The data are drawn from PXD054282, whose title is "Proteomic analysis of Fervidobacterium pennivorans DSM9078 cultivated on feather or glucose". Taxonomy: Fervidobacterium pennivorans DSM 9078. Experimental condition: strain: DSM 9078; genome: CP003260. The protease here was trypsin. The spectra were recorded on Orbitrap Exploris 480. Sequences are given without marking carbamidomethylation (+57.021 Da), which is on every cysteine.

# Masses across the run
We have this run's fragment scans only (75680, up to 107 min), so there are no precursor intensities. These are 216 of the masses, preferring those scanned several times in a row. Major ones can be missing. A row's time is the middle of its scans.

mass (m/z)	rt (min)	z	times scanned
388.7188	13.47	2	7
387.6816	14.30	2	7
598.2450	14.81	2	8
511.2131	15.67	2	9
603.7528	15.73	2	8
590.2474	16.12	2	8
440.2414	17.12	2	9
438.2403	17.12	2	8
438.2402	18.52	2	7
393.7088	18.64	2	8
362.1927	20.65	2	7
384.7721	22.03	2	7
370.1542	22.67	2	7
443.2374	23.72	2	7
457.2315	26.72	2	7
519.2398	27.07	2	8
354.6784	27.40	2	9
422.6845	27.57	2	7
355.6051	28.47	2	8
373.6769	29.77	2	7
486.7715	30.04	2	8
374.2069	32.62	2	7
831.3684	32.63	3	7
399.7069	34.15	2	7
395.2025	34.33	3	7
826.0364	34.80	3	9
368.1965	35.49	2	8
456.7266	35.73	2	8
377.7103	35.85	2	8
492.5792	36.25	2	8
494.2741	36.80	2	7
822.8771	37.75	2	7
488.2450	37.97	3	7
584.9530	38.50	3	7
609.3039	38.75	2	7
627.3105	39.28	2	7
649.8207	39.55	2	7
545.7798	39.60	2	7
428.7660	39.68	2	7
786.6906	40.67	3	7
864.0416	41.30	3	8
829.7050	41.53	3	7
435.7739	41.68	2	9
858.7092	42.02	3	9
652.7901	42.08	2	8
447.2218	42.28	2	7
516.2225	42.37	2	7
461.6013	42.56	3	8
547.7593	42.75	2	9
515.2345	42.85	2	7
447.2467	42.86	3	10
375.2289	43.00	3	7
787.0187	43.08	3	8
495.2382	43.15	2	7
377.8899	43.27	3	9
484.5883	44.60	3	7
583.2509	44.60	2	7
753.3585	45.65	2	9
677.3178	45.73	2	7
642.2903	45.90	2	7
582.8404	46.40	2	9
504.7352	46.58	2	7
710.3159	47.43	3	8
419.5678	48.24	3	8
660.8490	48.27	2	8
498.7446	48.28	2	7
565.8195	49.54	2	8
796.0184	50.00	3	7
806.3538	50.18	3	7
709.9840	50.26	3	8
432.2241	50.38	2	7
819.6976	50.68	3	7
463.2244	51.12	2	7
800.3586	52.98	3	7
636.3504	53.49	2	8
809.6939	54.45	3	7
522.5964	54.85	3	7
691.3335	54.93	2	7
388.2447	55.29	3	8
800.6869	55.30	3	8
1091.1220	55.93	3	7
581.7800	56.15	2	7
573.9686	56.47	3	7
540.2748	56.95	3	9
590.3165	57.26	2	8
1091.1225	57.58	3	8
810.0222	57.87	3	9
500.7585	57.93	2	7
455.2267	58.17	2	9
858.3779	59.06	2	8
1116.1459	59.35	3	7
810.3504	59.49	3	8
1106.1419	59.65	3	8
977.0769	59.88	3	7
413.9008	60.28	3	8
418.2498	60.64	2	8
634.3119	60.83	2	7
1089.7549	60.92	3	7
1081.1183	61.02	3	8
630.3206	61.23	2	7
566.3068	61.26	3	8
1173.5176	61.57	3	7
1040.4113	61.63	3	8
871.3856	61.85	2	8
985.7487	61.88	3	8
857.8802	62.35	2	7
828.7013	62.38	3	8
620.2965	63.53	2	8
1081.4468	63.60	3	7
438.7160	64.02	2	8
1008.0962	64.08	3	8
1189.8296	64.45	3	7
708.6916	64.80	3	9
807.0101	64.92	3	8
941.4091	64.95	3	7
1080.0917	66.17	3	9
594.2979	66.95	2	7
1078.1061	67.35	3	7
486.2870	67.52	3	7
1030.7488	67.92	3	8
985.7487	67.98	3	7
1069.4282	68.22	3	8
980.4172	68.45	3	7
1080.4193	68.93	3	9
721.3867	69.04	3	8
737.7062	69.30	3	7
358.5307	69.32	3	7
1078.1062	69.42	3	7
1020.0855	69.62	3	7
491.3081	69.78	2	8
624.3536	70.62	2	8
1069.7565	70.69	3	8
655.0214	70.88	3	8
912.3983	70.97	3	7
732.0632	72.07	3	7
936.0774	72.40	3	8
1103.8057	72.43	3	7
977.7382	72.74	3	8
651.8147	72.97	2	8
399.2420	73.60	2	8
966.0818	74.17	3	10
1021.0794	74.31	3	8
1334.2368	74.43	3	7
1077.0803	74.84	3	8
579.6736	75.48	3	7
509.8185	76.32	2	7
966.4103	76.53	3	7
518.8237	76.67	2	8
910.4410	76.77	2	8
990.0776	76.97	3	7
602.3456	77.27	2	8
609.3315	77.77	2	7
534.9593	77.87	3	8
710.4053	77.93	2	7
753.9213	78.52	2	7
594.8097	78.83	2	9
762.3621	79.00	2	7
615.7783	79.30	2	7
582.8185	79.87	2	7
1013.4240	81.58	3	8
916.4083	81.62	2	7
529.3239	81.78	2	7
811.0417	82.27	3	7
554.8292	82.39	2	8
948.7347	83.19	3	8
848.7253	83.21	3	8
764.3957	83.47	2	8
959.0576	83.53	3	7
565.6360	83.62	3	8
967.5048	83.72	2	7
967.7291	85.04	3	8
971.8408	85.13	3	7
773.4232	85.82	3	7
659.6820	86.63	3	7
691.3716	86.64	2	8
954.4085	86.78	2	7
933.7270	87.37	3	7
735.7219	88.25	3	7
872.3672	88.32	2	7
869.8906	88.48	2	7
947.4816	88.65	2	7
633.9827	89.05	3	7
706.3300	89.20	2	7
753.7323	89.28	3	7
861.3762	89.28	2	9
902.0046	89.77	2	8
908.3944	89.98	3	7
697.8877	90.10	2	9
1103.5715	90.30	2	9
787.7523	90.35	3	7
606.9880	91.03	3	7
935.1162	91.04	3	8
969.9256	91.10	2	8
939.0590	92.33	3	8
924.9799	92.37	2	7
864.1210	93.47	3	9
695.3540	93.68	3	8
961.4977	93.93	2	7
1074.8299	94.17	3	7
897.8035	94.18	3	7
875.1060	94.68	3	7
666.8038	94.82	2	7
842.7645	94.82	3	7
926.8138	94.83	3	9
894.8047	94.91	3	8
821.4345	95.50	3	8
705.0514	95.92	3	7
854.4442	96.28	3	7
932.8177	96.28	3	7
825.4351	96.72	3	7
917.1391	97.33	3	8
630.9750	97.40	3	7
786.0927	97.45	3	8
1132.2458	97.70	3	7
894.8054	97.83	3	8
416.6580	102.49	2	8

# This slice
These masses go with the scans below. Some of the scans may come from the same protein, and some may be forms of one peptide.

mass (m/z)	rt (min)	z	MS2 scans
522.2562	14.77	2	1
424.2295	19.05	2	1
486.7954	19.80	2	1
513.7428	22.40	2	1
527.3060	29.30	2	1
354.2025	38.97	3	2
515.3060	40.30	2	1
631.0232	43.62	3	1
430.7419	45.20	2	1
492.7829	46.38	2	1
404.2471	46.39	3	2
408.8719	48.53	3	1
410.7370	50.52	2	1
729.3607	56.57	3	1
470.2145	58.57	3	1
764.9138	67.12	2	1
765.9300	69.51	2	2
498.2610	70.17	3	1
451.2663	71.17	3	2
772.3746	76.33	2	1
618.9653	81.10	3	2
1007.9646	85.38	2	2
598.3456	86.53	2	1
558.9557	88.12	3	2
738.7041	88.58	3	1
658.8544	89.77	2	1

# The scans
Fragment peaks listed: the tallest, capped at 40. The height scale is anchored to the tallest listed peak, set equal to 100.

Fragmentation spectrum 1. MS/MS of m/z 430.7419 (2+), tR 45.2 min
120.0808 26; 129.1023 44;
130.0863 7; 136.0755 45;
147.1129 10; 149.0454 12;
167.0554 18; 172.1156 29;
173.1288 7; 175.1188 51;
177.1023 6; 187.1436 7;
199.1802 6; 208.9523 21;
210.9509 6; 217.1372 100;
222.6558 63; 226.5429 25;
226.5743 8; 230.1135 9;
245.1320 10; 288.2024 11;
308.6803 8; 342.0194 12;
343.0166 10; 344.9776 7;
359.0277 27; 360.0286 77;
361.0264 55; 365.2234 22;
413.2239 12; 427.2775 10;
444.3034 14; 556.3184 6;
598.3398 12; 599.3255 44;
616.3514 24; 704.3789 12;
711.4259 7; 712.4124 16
Ions assigned:
* 175.1188 = y1 +R
* 444.3034 = y3 +LR
* 616.3514 = y5 +GD
* 308.6803 = y5^2
* 365.2234 = y6^2 +I
* 245.1320 = b2 +MI
* 427.2775 = y3-NH3
* 598.3398 = y5-H2O
* 599.3255 = y5-NH3
* 711.4259 = y6-H2O
* 712.4124 = y6-NH3
* 217.1372 = a2
Putative peptide: MIGDLRR
Certainty: 95%
From: Acyltransferase 3 domain-containing protein (Ferpe_1858, H9UEG5)

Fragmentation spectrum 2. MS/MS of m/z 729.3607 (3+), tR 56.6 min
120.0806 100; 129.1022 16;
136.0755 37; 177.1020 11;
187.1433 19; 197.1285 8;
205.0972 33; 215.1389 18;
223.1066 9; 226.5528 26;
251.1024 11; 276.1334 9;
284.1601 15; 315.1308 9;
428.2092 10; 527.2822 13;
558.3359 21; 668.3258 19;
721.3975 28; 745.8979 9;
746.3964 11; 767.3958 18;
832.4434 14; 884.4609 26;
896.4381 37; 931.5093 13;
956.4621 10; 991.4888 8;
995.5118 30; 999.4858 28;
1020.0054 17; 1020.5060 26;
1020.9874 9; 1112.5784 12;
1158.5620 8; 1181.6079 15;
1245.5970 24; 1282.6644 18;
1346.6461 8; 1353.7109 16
Ions assigned:
* 558.3359 = y5
* 721.3975 = y6 +Y
* 884.4609 = y7 +Y
* 999.4858 = y8 +D
* 1112.5784 = y9 +L
* 1282.6644 = y11 +GL
* 1353.7109 = y12 +A
* 745.8979 = y13^2 +H
* 991.4888 = y17^2
* 1020.0054 = y18^2 +G
* 205.0972 = b2 +FG
* 276.1334 = b3 +A
* 129.1022 = y1-H2O
* 177.1020 = a2
* 120.0806 = F immonium
* 136.0755 = Y immonium
* 746.3964 = y13^2 M+1
* 1020.5060 = y18^2 M+1
Putative peptide: FGAEQYHAGLLDYYGRPTK
Certainty: 99%
From: Beta-galactosidase (Ferpe_0848, H9UBS1)

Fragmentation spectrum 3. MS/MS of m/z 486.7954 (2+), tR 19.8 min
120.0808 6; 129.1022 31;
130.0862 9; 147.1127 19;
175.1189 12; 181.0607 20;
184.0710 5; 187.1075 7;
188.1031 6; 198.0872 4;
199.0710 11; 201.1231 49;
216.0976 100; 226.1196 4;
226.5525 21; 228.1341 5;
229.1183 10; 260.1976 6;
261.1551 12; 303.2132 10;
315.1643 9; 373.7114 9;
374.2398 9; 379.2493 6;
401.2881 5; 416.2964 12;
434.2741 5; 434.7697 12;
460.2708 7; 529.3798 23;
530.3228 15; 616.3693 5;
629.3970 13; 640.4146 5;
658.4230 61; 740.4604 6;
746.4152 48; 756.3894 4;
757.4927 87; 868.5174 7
Ions assigned:
* 147.1127 = y1 +K
* 303.2132 = y2 +R
* 416.2964 = y3 +I
* 529.3798 = y4 +I
* 658.4230 = y5 +E
* 757.4927 = y6 +V
* 379.2493 = y6^2
* 216.0976 = b2 +SQ
* 315.1643 = b3 +V
* 129.1022 = y1-H2O
* 130.0862 = y1-NH3
* 640.4146 = y5-H2O
* 740.4604 = y6-NH3
* 868.5174 = y7-NH3
* 434.2741 = y7-H2O^2
* 434.7697 = y7-NH3^2
* 198.0872 = b2-H2O
* 199.0710 = b2-NH3
* 188.1031 = a2
* 201.1231 = int(VE-CO)
* 228.1341 = int(QV)
* 229.1183 = int(VE)
Putative peptide: SQVEIIRK
Certainty: 99%
From: Beta-galactosidase (Ferpe_0848, H9UBS1)

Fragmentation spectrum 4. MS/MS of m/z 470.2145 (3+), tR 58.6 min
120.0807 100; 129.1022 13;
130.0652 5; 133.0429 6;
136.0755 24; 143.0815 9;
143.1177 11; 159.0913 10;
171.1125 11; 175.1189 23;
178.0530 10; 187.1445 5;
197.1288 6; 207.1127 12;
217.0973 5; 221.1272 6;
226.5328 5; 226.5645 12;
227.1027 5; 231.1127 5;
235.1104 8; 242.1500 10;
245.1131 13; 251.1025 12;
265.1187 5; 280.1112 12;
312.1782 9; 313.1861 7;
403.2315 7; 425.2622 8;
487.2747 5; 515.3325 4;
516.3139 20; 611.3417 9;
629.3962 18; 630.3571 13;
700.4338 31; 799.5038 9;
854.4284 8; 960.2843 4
Ions assigned:
* 175.1189 = y1 +R
* 312.1782 = y2 +H
* 425.2622 = y3 +I
* 611.3417 = y4 +W
* 854.4284 = y6 +NE
* 235.1104 = a2
* 120.0807 = F immonium
* 136.0755 = Y immonium
* 159.0913 = W immonium
Putative peptide: FDYENEWIHR
Certainty: 90%
From: Beta-galactosidase (Ferpe_0848, H9UBS1)

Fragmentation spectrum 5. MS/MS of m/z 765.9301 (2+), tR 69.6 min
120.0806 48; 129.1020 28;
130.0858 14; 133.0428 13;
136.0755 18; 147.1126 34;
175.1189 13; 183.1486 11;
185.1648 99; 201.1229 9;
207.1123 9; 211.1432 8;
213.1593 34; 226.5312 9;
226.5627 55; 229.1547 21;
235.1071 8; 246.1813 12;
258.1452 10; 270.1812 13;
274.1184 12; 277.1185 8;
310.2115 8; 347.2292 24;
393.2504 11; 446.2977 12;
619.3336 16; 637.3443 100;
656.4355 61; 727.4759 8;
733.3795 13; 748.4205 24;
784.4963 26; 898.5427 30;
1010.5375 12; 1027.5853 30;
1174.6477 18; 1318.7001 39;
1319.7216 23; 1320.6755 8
Ions assigned:
* 147.1126 = y1 +K
* 246.1813 = y2 +V
* 347.2292 = y3 +T
* 446.2977 = y4 +V
* 656.4355 = y6 +PL
* 727.4759 = y7 +A
* 784.4963 = y8 +G
* 898.5427 = y9 +N
* 1027.5853 = y10 +E
* 1174.6477 = y11 +F
* 1318.7001 = y13 +GS
* 213.1593 = b2 +VI
* 270.1812 = b3 +G
* 129.1020 = y1-H2O
* 130.0858 = y1-NH3
* 229.1547 = y2-NH3
* 185.1648 = a2
* 183.1486 = int(PL-CO)
* 201.1229 = int(VT)
* 207.1123 = int(SF-CO)
* 211.1432 = int(PL)
* 235.1071 = int(SF)
* 258.1452 = int(IGS)
* 277.1185 = int(FE)
* 310.2115 = int(PLV)
* 120.0806 = F immonium
Putative peptide: VIGSFENGAPLVTVK
Certainty: 99%
From: Beta-galactosidase (Ferpe_0848, H9UBS1)

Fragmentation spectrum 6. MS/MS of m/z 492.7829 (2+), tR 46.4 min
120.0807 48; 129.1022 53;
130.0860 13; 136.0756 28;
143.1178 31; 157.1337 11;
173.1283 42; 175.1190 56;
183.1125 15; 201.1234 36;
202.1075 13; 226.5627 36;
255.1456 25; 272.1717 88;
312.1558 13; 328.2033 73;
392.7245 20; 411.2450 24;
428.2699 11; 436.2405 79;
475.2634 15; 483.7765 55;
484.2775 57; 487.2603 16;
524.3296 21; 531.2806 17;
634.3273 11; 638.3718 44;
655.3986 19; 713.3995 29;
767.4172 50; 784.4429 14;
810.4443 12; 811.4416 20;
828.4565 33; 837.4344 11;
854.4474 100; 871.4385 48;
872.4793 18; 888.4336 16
Ions assigned:
* 175.1190 = y1 +R
* 272.1717 = y2 +P
* 428.2699 = y3 +R
* 655.3986 = y5 +NL
* 328.2033 = y5^2
* 784.4429 = y6 +E
* 392.7245 = y6^2
* 436.2405 = y7^2 +S
* 201.1234 = b2 +LS
* 713.3995 = b6
* 810.4443 = b7 +P
* 255.1456 = y2-NH3
* 411.2450 = y3-NH3
* 524.3296 = y4-NH3
* 638.3718 = y5-NH3
* 767.4172 = y6-NH3
* 854.4474 = y7-NH3
* 183.1125 = b2-H2O
* 312.1558 = b3-H2O
* 173.1283 = a2
* 483.7765 = precursor-H2O^2
* 484.2775 = precursor-H2O^2 M+1
Putative peptide: LSENLRPR
Certainty: 99%
From: Beta-galactosidase (Ferpe_0848, H9UBS1)

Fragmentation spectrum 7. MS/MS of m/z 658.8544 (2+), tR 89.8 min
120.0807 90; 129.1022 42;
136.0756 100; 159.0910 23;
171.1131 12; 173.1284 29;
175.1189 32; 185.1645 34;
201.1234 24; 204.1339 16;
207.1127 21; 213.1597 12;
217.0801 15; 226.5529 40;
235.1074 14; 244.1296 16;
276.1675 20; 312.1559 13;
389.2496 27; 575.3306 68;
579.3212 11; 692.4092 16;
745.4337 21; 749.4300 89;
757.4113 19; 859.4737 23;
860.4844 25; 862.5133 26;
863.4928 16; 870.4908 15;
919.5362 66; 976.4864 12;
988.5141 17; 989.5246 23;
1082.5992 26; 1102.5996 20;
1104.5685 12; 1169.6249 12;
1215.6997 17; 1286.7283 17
Ions assigned:
* 175.1189 = y1 +R
* 692.4092 = y6
* 749.4300 = y7 +G
* 862.5133 = y8 +L
* 919.5362 = y9 +G
* 1082.5992 = y10 +Y
* 1169.6249 = y11 +S
* 235.1074 = b2 +FS
* 207.1127 = a2
* 171.1131 = int(GL)
* 173.1284 = int(SL-CO)
* 185.1645 = int(LV-CO)
* 201.1234 = int(SL)
* 213.1597 = int(LV)
* 120.0807 = F immonium
* 136.0756 = Y immonium
Putative peptide: FSYGLGSLVFAR
Certainty: 98%
From: Acyltransferase 3 domain-containing protein (Ferpe_1858, H9UEG5)

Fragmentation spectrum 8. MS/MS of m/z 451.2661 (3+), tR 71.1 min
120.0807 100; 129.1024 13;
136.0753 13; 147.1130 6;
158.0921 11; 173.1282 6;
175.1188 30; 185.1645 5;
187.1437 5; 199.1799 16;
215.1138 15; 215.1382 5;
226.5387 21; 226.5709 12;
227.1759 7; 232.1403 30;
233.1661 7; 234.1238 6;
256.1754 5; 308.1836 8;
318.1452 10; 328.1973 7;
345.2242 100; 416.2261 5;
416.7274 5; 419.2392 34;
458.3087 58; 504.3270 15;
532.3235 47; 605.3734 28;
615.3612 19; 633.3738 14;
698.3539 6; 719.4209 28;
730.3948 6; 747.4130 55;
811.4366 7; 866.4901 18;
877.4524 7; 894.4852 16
Ions assigned:
* 175.1188 = y1 +R
* 232.1403 = y2 +G
* 345.2242 = y3 +I
* 458.3087 = y4 +L
* 605.3734 = y5 +F
* 719.4209 = y6 +N
* 256.1754 = b2 +RV
* 419.2392 = b3 +Y
* 532.3235 = b4 +L
* 633.3738 = b5 +T
* 747.4130 = b6 +N
* 894.4852 = b7 +F
* 158.0921 = y1-NH3
* 215.1138 = y2-NH3
* 328.1973 = y3-NH3
* 120.0807 = b2-NH3^2
* 615.3612 = b5-H2O
* 308.1836 = b5-H2O^2
* 730.3948 = b6-NH3
* 877.4524 = b7-NH3
* 504.3270 = a4
* 866.4901 = a7
* 187.1437 = int(LT-CO)
* 199.1799 = int(LI-CO)
* 215.1382 = int(LT)
* 227.1759 = int(LI)
* 136.0753 = Y immonium
Putative peptide: RVYLTNFLIGR
Certainty: 99%
From: Acyltransferase 3 domain-containing protein (Ferpe_1858, H9UEG5)

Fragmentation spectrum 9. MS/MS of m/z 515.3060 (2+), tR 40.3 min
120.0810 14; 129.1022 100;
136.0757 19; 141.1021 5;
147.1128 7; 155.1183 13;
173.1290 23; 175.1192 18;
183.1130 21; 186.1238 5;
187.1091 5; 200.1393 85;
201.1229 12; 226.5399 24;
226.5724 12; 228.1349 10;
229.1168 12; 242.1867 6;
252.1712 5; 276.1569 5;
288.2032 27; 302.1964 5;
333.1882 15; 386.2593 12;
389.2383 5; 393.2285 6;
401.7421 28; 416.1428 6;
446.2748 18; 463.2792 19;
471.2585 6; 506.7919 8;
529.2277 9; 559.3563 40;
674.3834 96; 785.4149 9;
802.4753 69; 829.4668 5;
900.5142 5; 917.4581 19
Ions assigned:
* 175.1192 = y1 +R
* 333.1882 = y3 +AS
* 446.2748 = y4 +I
* 559.3563 = y5 +I
* 674.3834 = y6 +D
* 802.4753 = y7 +K
* 401.7421 = y7^2
* 228.1349 = b2 +NL
* 471.2585 = b4 +KD
* 393.2285 = y7-NH3^2
* 200.1393 = a2
* 506.7919 = precursor-NH3^2
* 201.1229 = int(DI-CO)
* 229.1168 = int(DI)
* 242.1867 = int(LK)
Putative peptide: NLKDIIASR
Certainty: 99%
From: Acyltransferase 3 domain-containing protein (Ferpe_1858, H9UEG5)

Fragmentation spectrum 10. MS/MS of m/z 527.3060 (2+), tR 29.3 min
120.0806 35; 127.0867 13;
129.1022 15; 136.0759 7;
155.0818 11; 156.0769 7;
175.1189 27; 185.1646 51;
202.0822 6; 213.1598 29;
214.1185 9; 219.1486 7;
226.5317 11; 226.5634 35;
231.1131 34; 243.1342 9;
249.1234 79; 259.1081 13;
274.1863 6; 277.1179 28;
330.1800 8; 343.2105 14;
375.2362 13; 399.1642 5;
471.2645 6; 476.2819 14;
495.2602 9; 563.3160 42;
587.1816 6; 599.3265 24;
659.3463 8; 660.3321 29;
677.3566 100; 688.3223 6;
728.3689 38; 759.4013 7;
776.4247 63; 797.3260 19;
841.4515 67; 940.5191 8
Ions assigned:
* 175.1189 = y1 +R
* 343.2105 = y3 +PA
* 471.2645 = y4 +Q
* 599.3265 = y5 +Q
* 728.3689 = y6 +E
* 841.4515 = y7 +I
* 940.5191 = y8 +V
* 213.1598 = b2 +LV
* 185.1646 = a2
Putative peptide: LVIEQQPAR
Certainty: 99%
From: Beta-galactosidase (Ferpe_0848, H9UBS1)

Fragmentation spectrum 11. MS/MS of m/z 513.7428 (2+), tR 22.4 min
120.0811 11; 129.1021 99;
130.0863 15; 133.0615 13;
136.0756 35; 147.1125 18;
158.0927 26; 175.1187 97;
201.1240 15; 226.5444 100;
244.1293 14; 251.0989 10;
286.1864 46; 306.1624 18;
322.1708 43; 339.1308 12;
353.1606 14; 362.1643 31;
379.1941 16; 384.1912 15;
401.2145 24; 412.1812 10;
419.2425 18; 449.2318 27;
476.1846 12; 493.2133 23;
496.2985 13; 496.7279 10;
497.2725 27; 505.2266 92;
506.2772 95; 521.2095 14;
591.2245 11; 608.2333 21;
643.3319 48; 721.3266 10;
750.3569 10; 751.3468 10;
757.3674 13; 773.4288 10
Ions assigned:
* 175.1187 = y1 +R
* 306.1624 = y2 +M
* 419.2425 = y3 +L
* 506.2772 = y4 +S
* 643.3319 = y5 +H
* 322.1708 = y5^2
* 757.3674 = y6 +N
* 379.1941 = y6^2
* 521.2095 = b5
* 608.2333 = b6 +S
* 721.3266 = b7 +L
* 158.0927 = y1-NH3
* 591.2245 = b6-NH3
* 493.2133 = a5
* 505.2266 = precursor-NH3^2
* 201.1240 = int(SL)
Putative peptide: (-17.03)-QSANHSLMR
Certainty: 99%
From: Beta-galactosidase (Ferpe_0848, H9UBS1)

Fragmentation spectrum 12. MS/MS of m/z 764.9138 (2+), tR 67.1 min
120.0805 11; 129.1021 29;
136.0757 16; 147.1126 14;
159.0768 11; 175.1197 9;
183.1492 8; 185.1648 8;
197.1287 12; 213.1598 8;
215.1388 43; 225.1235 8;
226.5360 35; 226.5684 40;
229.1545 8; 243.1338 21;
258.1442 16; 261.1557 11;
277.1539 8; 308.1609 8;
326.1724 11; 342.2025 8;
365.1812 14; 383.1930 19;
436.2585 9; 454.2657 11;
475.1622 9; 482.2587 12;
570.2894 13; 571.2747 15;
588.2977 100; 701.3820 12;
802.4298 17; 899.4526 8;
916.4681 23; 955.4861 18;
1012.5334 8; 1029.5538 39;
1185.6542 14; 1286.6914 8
Ions assigned:
* 147.1126 = y1 +K
* 261.1557 = y2 +N
* 588.2977 = y5 +PTE
* 701.3820 = y6 +L
* 802.4298 = y7 +T
* 916.4681 = y8 +N
* 1029.5538 = y9 +L
* 1185.6542 = y11 +GV
* 1286.6914 = y12 +T
* 243.1338 = b2 +EL
* 129.1021 = y1-H2O
* 570.2894 = y5-H2O
* 571.2747 = y5-NH3
* 899.4526 = y8-NH3
* 1012.5334 = y9-NH3
* 225.1235 = b2-H2O
* 326.1724 = b3-H2O
* 383.1930 = b4-H2O
* 482.2587 = b5-H2O
* 215.1388 = a2
* 159.0768 = int(TG)
* 185.1648 = int(VL-CO)
* 213.1598 = int(VL)
* 258.1442 = int(TGV)
Putative peptide: ELTGVLNTLPTENK
Certainty: 99%
From: Beta-galactosidase (Ferpe_0848, H9UBS1)

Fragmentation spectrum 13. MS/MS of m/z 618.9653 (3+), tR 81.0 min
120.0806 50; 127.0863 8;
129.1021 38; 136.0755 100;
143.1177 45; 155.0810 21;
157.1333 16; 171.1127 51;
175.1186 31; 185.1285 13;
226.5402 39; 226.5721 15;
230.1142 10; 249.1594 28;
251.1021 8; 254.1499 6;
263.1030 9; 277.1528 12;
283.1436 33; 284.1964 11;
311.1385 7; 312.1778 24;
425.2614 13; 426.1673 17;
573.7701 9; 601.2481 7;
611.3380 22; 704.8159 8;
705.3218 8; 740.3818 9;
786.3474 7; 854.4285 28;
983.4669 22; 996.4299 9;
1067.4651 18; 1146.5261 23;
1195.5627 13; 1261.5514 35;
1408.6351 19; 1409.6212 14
Compared with scan 4, the neutral mass is about 446.25 Da heavier. Recurring here: that scan's y1, y2, y3, y4 and y6.
Ions assigned:
* 175.1186 = y1 +R
* 312.1778 = y2 +H
* 425.2614 = y3 +I
* 611.3380 = y4 +W
* 740.3818 = y5 +E
* 854.4285 = y6 +N
* 983.4669 = y7 +E
* 1146.5261 = y8 +Y
* 573.7701 = y8^2
* 1261.5514 = y9 +D
* 1408.6351 = y10 +F
* 704.8159 = y10^2
* 786.3474 = y11^2 +Y
* 171.1127 = b2 +VA
* 284.1964 = b3 +I
* 143.1177 = a2
* 157.1333 = int(AI-CO)
* 185.1285 = int(AI)
* 249.1594 = int(IY-CO)
* 263.1030 = int(FD)
* 277.1528 = int(IY)
* 283.1436 = int(YF-CO)
* 311.1385 = int(YF)
* 426.1673 = int(YFD)
* 120.0806 = F immonium
* 136.0755 = Y immonium
* 705.3218 = y10^2 M+1
Putative peptide: VAIYFDYENEWIHR
Certainty: 99%
From: Beta-galactosidase (Ferpe_0848, H9UBS1)

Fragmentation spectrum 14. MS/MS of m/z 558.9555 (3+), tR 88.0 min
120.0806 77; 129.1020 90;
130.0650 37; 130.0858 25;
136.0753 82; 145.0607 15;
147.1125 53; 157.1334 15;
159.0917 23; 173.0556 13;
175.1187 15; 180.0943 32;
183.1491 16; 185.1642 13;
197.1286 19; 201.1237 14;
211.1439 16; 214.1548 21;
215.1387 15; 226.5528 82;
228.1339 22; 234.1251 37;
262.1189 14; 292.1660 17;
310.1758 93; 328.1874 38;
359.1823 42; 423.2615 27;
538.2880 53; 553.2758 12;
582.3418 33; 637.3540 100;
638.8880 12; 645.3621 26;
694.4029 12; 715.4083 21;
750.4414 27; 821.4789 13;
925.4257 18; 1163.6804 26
Ions assigned:
* 147.1125 = y1 +K
* 310.1758 = y2 +Y
* 423.2615 = y3 +I
* 538.2880 = y4 +D
* 637.3540 = y5 +V
* 750.4414 = y6 +I
* 821.4789 = y7 +A
* 262.1189 = b2 +NF
* 553.2758 = b4 +KY
* 925.4257 = b7 +WDA
* 129.1020 = y1-H2O
* 130.0858 = y1-NH3
* 292.1660 = y2-H2O
* 234.1251 = a2
* 328.1874 = int(IVD)
* 120.0806 = F immonium
* 136.0753 = Y immonium
* 159.0917 = W immonium
Putative peptide: NFKYWDAIVDIYK
Certainty: 99%
From: Beta-galactosidase (Ferpe_0848, H9UBS1)

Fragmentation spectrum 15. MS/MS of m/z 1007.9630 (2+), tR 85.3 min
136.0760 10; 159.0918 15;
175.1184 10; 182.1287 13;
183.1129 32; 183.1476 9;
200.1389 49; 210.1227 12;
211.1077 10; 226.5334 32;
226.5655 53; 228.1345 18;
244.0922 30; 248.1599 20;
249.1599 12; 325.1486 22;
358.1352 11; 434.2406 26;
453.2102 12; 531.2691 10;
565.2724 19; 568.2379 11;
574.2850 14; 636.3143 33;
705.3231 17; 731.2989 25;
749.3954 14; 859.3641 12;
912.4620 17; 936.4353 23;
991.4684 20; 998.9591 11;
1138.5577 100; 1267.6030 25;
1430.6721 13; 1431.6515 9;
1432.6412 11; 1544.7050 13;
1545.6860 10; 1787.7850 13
Ions assigned:
* 248.1599 = y2 +TK
* 434.2406 = y3 +W
* 565.2724 = y4 +M
* 636.3143 = y5 +A
* 749.3954 = y6 +L
* 912.4620 = y7 +Y
* 1138.5577 = y9 +PE
* 1267.6030 = y10 +E
* 1430.6721 = y11 +Y
* 1544.7050 = y12 +N
* 1787.7850 = y14 +NE
* 228.1345 = b2 +QV
* 210.1227 = b2-H2O
* 211.1077 = b2-NH3
* 325.1486 = b3-NH3
* 453.2102 = b4-H2O
* 568.2379 = b5-NH3
* 731.2989 = b6-NH3
* 859.3641 = b7-H2O
* 1432.6412 = b12-H2O
* 200.1389 = a2
* 998.9591 = precursor-H2O^2
* 244.0922 = int(NE)
* 358.1352 = int(NEN)
* 574.2850 = int(PEYLA)
* 705.3231 = int(PEYLAM)
* 136.0760 = Y immonium
* 159.0918 = W immonium
Putative peptide: QVNENYEPEYLAMWTK
Certainty: 99%
From: Beta-galactosidase (Ferpe_0848, H9UBS1)

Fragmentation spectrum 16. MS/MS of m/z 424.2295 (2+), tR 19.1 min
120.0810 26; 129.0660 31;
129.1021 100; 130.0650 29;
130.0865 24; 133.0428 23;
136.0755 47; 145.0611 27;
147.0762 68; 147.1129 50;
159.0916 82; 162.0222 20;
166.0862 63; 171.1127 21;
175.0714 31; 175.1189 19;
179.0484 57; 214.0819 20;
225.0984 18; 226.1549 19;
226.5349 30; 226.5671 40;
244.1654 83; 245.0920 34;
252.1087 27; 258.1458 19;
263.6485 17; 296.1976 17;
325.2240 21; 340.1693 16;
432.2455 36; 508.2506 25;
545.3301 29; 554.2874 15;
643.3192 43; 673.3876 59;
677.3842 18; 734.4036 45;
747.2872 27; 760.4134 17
Ions assigned: nothing assigned
Putative peptide: unknown

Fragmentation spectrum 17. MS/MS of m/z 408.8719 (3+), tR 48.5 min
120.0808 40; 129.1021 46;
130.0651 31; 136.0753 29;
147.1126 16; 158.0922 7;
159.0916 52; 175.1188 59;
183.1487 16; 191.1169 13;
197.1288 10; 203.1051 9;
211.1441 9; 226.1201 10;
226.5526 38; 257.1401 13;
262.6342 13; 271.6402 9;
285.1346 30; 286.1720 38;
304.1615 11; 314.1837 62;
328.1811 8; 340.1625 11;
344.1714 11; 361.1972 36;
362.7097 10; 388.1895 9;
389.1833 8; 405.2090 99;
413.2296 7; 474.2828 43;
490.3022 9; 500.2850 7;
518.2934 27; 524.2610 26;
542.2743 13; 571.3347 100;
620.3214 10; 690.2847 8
Ions assigned:
* 175.1188 = y1 +R
* 304.1615 = y2 +E
* 405.2090 = y3 +T
* 203.1051 = y3^2
* 518.2934 = y4 +L
* 158.0922 = y1-NH3
* 500.2850 = y4-H2O
* 226.1201 = b2-H2O
* 389.1833 = b3-H2O
* 690.2847 = b5-NH3
* 136.0753 = Y immonium
* 159.0916 = W immonium
Putative peptide: DKYNWLTER
Certainty: 99%
From: Beta-galactosidase (Ferpe_0848, H9UBS1)
Likely co-fragmented peptide: HFKEIPLWR, charge 3, m/z 409.23; its peaks: b2 285.1346, y2 361.1972, b3 413.2296, y3 474.2828, b4 542.2743, y4 571.3347

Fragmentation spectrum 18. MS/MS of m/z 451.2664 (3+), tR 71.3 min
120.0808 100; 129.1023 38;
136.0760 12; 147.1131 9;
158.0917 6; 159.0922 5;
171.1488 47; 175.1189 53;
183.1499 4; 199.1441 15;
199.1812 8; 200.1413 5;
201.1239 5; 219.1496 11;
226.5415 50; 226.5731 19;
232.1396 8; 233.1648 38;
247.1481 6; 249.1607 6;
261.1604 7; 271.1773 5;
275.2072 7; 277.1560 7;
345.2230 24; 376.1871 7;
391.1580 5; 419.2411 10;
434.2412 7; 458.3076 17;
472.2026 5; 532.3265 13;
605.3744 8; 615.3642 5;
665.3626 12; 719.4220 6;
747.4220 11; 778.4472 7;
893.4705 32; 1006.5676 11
The same precursor as scan 8 and at about the same time. Recurring here: scan 8's b4, b6, y1, y2, y3, y4, y5 and y6.
Ions assigned:
* 175.1189 = y1 +R
* 232.1396 = y2 +G
* 345.2230 = y3 +I
* 458.3076 = y4 +L
* 605.3744 = y5 +F
* 719.4220 = y6 +N
* 419.2411 = b3 +RVY
* 532.3265 = b4 +L
* 747.4220 = b6 +TN
* 158.0917 = y1-NH3
* 120.0808 = b2-NH3^2
* 615.3642 = b5-H2O
* 233.1648 = int(FL-CO)
* 249.1607 = int(YL-CO)
* 261.1604 = int(FL)
* 277.1560 = int(YL)
* 136.0760 = Y immonium
Putative peptide: RVYLTNFLIGR
Certainty: 99%
From: Acyltransferase 3 domain-containing protein (Ferpe_1858, H9UEG5)

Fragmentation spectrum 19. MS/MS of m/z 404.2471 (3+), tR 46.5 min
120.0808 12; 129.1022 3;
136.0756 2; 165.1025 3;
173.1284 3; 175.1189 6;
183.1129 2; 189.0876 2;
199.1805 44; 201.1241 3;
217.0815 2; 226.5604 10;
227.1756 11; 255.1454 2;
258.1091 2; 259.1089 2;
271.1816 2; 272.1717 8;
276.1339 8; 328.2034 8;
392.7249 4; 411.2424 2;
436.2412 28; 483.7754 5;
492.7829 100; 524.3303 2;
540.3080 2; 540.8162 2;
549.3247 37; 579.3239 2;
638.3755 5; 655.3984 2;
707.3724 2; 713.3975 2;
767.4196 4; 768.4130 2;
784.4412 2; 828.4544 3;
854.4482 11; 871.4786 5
Against scan 6, the neutral mass is about 226.17 Da heavier. The peaks in common include that scan's y1, y2, y5, y5^2, y6, y6^2 and y7^2.
Ions assigned:
* 175.1189 = y1 +R
* 272.1717 = y2 +P
* 271.1816 = y4^2 +LR
* 655.3984 = y5 +N
* 328.2034 = y5^2
* 784.4412 = y6 +E
* 392.7249 = y6^2
* 871.4786 = y7 +S
* 436.2412 = y7^2
* 492.7829 = y8^2 +L
* 549.3247 = y9^2 +L
* 227.1756 = b2 +LL
* 255.1454 = y2-NH3
* 411.2424 = y3-NH3
* 524.3303 = y4-NH3
* 638.3755 = y5-NH3
* 767.4196 = y6-NH3
* 854.4482 = y7-NH3
* 483.7754 = y8-H2O^2
* 540.8162 = y9-NH3^2
* 199.1805 = a2
* 173.1284 = int(LS-CO)
* 183.1129 = int(LS-H2O)
* 189.0876 = int(SE-CO)
* 201.1241 = int(LS)
* 217.0815 = int(SE)
Putative peptide: LLLSENLRPR
Certainty: 99%
From: Beta-galactosidase (Ferpe_0848, H9UBS1)

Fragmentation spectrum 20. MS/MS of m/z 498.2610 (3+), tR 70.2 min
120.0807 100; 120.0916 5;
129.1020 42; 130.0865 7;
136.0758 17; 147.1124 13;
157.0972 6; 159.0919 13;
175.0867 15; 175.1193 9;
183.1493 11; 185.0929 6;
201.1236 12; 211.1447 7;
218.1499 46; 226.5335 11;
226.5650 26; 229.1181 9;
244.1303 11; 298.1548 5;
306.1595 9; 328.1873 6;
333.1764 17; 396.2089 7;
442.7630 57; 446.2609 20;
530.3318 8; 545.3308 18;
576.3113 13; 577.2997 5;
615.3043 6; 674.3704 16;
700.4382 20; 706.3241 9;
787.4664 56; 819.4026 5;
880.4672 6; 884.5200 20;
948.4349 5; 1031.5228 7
Ions assigned:
* 147.1124 = y1 +K
* 218.1499 = y2 +A
* 333.1764 = y3 +D
* 446.2609 = y4 +L
* 545.3308 = y5 +V
* 674.3704 = y6 +E
* 1031.5228 = y9 +DEL
* 706.3241 = b5
* 819.4026 = b6 +L
* 129.1020 = y1-H2O
* 130.0865 = y1-NH3
* 201.1236 = y2-NH3
* 306.1595 = a2
* 229.1181 = int(EV)
* 244.1303 = int(KD)
* 328.1873 = int(VLD)
* 120.0807 = F immonium
* 159.0919 = W immonium
Putative peptide: FWKDELEVLDAK
Certainty: 99%
From: Beta-galactosidase (Ferpe_0848, H9UBS1)

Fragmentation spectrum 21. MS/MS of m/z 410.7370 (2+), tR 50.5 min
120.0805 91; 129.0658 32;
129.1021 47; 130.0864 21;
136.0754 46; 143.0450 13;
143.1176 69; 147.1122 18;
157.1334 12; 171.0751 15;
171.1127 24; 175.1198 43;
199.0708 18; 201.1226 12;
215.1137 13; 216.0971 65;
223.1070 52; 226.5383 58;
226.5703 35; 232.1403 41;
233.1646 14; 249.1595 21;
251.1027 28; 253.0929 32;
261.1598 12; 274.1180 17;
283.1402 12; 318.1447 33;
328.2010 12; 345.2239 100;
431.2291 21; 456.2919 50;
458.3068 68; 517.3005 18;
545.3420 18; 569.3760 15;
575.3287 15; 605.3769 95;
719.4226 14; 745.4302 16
Against scan 8, the neutral mass is about 531.32 Da lighter. The peaks in common include that scan's y1, y2, y3, y4, y5 and y6. Shifted by that mass: that scan's b6 to 216.0971 (b2 here).
Ions assigned:
* 175.1198 = y1 +R
* 232.1403 = y2 +G
* 345.2239 = y3 +I
* 458.3068 = y4 +L
* 605.3769 = y5 +F
* 719.4226 = y6 +N
* 216.0971 = b2 +TN
* 215.1137 = y2-NH3
* 328.2010 = y3-NH3
* 199.0708 = b2-NH3
* 143.1176 = int(IG-CO)
* 171.1127 = int(IG)
* 233.1646 = int(FL-CO)
* 261.1598 = int(FL)
* 120.0805 = F immonium
Putative peptide: TNFLIGR
Certainty: 99%
From: Acyltransferase 3 domain-containing protein (Ferpe_1858, H9UEG5)

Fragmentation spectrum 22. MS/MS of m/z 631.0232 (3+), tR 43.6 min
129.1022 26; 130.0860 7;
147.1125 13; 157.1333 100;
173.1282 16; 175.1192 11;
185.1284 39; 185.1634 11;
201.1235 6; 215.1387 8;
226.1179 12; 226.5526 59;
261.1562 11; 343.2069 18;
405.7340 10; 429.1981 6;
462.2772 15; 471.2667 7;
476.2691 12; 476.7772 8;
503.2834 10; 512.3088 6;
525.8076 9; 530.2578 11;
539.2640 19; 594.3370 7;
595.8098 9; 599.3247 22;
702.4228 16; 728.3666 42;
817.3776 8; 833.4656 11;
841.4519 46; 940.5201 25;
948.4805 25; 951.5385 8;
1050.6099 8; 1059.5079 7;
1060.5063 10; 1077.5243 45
Against scan 10, the neutral mass is about 837.45 Da heavier. Shared peaks include scan 10's y1, y3, y4, y5, y6, y7 and y8. Shifted by that mass: scan 10's b2 to 1050.6099 (b9 here).
Ions assigned:
* 175.1192 = y1 +R
* 343.2069 = y3 +PA
* 471.2667 = y4 +Q
* 599.3247 = y5 +Q
* 728.3666 = y6 +E
* 841.4519 = y7 +I
* 940.5201 = y8 +V
* 201.1235 = b2 +SL
* 594.3370 = b5 +KHQ
* 951.5385 = b8 +PFL
* 476.2691 = b8^2
* 1050.6099 = b9 +V
* 525.8076 = b9^2
* 173.1282 = a2
Putative peptide: SLKHQPFLVIEQQPAR
Certainty: 99%
From: Beta-galactosidase (Ferpe_0848, H9UBS1)

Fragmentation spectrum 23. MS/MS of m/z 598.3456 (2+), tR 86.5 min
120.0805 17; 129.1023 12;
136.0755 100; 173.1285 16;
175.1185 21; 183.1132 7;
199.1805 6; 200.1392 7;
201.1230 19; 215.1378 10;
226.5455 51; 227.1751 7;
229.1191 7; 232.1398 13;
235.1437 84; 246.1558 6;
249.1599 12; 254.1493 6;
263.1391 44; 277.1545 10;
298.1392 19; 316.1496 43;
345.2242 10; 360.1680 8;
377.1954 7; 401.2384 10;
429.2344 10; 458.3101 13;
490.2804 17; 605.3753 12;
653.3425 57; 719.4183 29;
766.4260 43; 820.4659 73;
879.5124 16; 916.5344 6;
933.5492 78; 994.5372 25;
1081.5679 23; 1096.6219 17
Relative to scan 8, the neutral mass is about 156.10 Da lighter. The peaks in common include that scan's y1, y2, y3, y4, y5 and y6. Shifted by that mass: that scan's b3 to 263.1391 (b2 here).
Ions assigned:
* 175.1185 = y1 +R
* 232.1398 = y2 +G
* 345.2242 = y3 +I
* 458.3101 = y4 +L
* 605.3753 = y5 +F
* 719.4183 = y6 +N
* 820.4659 = y7 +T
* 933.5492 = y8 +L
* 1096.6219 = y9 +Y
* 263.1391 = b2 +VY
* 235.1437 = a2
* 199.1805 = int(LI-CO)
* 215.1378 = int(LT)
* 227.1751 = int(LI)
* 249.1599 = int(YL-CO)
* 277.1545 = int(YL)
* 120.0805 = F immonium
* 136.0755 = Y immonium
Putative peptide: VYLTNFLIGR
Certainty: 99%
From: Acyltransferase 3 domain-containing protein (Ferpe_1858, H9UEG5)
Likely co-fragmented peptide: LSDLLYIMAR, charge 2, m/z 597.83; its peaks: b2 201.1230, y2 246.1558, b3 316.1496, y3 377.1954, b4 429.2344, y4 490.2804, y5 653.3425, y6 766.4260, y7 879.5124, y8 994.5372, y9 1081.5679

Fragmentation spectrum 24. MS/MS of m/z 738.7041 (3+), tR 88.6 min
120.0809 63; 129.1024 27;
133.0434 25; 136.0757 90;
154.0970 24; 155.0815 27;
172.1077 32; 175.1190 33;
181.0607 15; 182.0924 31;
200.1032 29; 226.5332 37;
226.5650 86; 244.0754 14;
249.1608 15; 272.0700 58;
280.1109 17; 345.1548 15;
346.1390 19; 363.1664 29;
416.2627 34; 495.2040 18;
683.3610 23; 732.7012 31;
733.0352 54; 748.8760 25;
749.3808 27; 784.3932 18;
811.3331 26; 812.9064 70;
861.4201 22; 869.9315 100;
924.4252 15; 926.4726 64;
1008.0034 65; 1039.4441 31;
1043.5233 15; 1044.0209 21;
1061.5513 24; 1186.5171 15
Ions assigned:
* 175.1190 = y1 +R
* 416.2627 = y3 +QI
* 683.3610 = y11^2
* 748.8760 = y12^2 +M
* 784.3932 = y13^2 +A
* 812.9064 = y14^2 +G
* 869.9315 = y15^2 +N
* 926.4726 = y16^2 +L
* 1008.0034 = y17^2 +Y
* 1043.5233 = y18^2 +A
* 200.1032 = b2 +QA
* 363.1664 = b3 +Y
* 1061.5513 = y8-NH3
* 861.4201 = y15-NH3^2
* 182.0924 = b2-H2O
* 345.1548 = b3-H2O
* 346.1390 = b3-NH3
* 172.1077 = a2
* 732.7012 = precursor-H2O^3
* 733.0352 = precursor-NH3^3
* 120.0809 = F immonium
* 136.0757 = Y immonium
* 749.3808 = y12^2 M+1
* 1044.0209 = y18^2 M+1
Putative peptide: QAYLNGAMGVMPFRFDQIR
Certainty: 99%
From: Beta-galactosidase (Ferpe_0848, H9UBS1)

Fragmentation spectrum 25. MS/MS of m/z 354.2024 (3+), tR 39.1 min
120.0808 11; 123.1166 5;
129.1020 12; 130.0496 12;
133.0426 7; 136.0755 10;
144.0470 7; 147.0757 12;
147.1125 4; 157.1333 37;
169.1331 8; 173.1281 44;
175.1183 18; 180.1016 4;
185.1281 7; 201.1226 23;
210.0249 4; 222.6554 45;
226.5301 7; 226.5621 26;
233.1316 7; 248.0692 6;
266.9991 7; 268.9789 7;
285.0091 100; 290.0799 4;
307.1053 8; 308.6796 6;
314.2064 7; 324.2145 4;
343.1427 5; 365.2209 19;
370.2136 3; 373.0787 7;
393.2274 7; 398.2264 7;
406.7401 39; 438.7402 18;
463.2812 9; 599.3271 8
Compared with scan 1, this peptide measures about 200.12 Da heavier. The peaks in common include that scan's y1, y5^2 and y6^2.
Ions assigned:
* 175.1183 = y1 +R
* 222.6554 = y3^2 +LR
* 308.6796 = y5^2 +GD
* 365.2209 = y6^2 +I
* 438.7402 = y7^2 +M(+15.99)
* 185.1281 = b2 +AL
* 599.3271 = y5-NH3
* 406.7401 = y7-CH4SO^2
* 157.1333 = a2
Putative peptide: ALM(+15.99)IGDLRR
Certainty: 99%
From: Acyltransferase 3 domain-containing protein (Ferpe_1858, H9UEG5)

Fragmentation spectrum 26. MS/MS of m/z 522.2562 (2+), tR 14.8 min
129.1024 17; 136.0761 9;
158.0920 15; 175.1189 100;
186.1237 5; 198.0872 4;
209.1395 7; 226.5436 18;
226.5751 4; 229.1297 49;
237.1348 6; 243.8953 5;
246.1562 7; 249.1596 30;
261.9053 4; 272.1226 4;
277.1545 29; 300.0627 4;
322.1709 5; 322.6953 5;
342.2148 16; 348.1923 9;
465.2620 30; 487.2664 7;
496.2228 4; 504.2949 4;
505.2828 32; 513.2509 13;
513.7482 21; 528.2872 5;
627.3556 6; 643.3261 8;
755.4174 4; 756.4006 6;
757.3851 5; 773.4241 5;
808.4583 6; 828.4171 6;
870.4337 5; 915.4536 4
Compared with scan 11, the neutral mass is about 17.03 Da heavier. Shared peaks include that scan's y1, y5, y5^2 and y6.
Ions assigned:
* 175.1189 = y1 +R
* 643.3261 = y5
* 322.1709 = y5^2
* 757.3851 = y6 +N
* 828.4171 = y7 +A
* 915.4536 = y8 +S
* 158.0920 = y1-NH3
* 198.0872 = b2-H2O
* 513.2509 = precursor-H2O^2
* 513.7482 = precursor-NH3^2
Putative peptide: QSANHSLMR
Certainty: 99%
From: Beta-galactosidase (Ferpe_0848, H9UBS1)

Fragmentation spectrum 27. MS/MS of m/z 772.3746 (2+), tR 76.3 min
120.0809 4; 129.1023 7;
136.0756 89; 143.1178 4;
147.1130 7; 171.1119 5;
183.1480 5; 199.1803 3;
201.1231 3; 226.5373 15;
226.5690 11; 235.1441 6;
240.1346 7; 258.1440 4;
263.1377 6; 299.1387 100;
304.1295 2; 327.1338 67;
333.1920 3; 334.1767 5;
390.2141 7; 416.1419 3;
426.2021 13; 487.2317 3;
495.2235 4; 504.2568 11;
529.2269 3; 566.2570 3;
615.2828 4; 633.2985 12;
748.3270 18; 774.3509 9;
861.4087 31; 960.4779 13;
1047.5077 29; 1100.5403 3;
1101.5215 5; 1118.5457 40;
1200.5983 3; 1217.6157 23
Ions assigned:
* 147.1130 = y1 +K
* 333.1920 = y2 +W
* 390.2141 = y3 +G
* 504.2568 = y4 +N
* 633.2985 = y5 +E
* 748.3270 = y6 +D
* 861.4087 = y7 +L
* 960.4779 = y8 +V
* 1047.5077 = y9 +S
* 1118.5457 = y10 +A
* 1217.6157 = y11 +V
* 327.1338 = b2 +YY
* 426.2021 = b3 +V
* 129.1023 = y1-H2O
* 487.2317 = y4-NH3
* 615.2828 = y5-H2O
* 1100.5403 = y10-H2O
* 1101.5215 = y10-NH3
* 1200.5983 = y11-NH3
* 566.2570 = b5-H2O
* 299.1387 = a2
* 143.1178 = int(VA-CO)
* 171.1119 = int(VA)
* 235.1441 = int(YV-CO)
* 240.1346 = int(VAS-H2O)
* 258.1440 = int(VAS)
* 263.1377 = int(YV)
* 334.1767 = int(YVA)
* 416.1419 = int(DENG)
* 136.0756 = Y immonium
Putative peptide: YYVASVLDENGWK
Certainty: 99%
From: Beta-galactosidase (Ferpe_0848, H9UBS1)

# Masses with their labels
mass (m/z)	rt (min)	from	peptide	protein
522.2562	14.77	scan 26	QSANHSLMR	Beta-galactosidase (H9UBS1)
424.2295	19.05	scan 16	no label	-
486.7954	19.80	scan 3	SQVEIIRK	Beta-galactosidase (H9UBS1)
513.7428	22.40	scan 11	(-17.03)-QSANHSLMR	Beta-galactosidase (H9UBS1)
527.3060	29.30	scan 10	LVIEQQPAR	Beta-galactosidase (H9UBS1)
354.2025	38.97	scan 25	ALM(+15.99)IGDLRR	Acyltransferase 3 domain-containing protein (H9UEG5)
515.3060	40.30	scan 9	NLKDIIASR	Acyltransferase 3 domain-containing protein (H9UEG5)
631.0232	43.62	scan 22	SLKHQPFLVIEQQPAR	Beta-galactosidase (H9UBS1)
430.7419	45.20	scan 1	MIGDLRR	Acyltransferase 3 domain-containing protein (H9UEG5)
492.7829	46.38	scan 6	LSENLRPR	Beta-galactosidase (H9UBS1)
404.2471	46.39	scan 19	LLLSENLRPR	Beta-galactosidase (H9UBS1)
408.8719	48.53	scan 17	DKYNWLTER	Beta-galactosidase (H9UBS1)
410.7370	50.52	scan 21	TNFLIGR	Acyltransferase 3 domain-containing protein (H9UEG5)
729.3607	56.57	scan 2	FGAEQYHAGLLDYYGRPTK	Beta-galactosidase (H9UBS1)
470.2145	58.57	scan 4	FDYENEWIHR	Beta-galactosidase (H9UBS1)
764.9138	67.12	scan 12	ELTGVLNTLPTENK	Beta-galactosidase (H9UBS1)
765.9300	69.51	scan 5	VIGSFENGAPLVTVK	Beta-galactosidase (H9UBS1)
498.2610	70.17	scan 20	FWKDELEVLDAK	Beta-galactosidase (H9UBS1)
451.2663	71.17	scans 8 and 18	RVYLTNFLIGR	Acyltransferase 3 domain-containing protein (H9UEG5)
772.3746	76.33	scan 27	YYVASVLDENGWK	Beta-galactosidase (H9UBS1)
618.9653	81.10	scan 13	VAIYFDYENEWIHR	Beta-galactosidase (H9UBS1)
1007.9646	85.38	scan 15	QVNENYEPEYLAMWTK	Beta-galactosidase (H9UBS1)
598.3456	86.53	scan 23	VYLTNFLIGR	Acyltransferase 3 domain-containing protein (H9UEG5)
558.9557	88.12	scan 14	NFKYWDAIVDIYK	Beta-galactosidase (H9UBS1)
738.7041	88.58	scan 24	QAYLNGAMGVMPFRFDQIR	Beta-galactosidase (H9UBS1)
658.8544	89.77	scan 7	FSYGLGSLVFAR	Acyltransferase 3 domain-containing protein (H9UEG5)

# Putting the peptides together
- Scans 1, 7, 8, 9, 18, 21, 23 and 25: 7 peptides of Acyltransferase 3 domain-containing protein (Ferpe_1858, H9UEG5). These scans cover residues 38-49, 57-65, 97-107 and 319-327 of its 331 residues.
- Scans 2, 3, 4, 5, 6, 10, 11, 12, 13, 14, 15, 17, 19, 20, 22, 24, 26 and 27: 17 peptides of Beta-galactosidase (Ferpe_0848, H9UBS1). These scans cover residues 224-231, 276-300, 305-358, 380-393, 400-412, 469-477, 512-538, 542-564 and 581-594 of its 614 residues.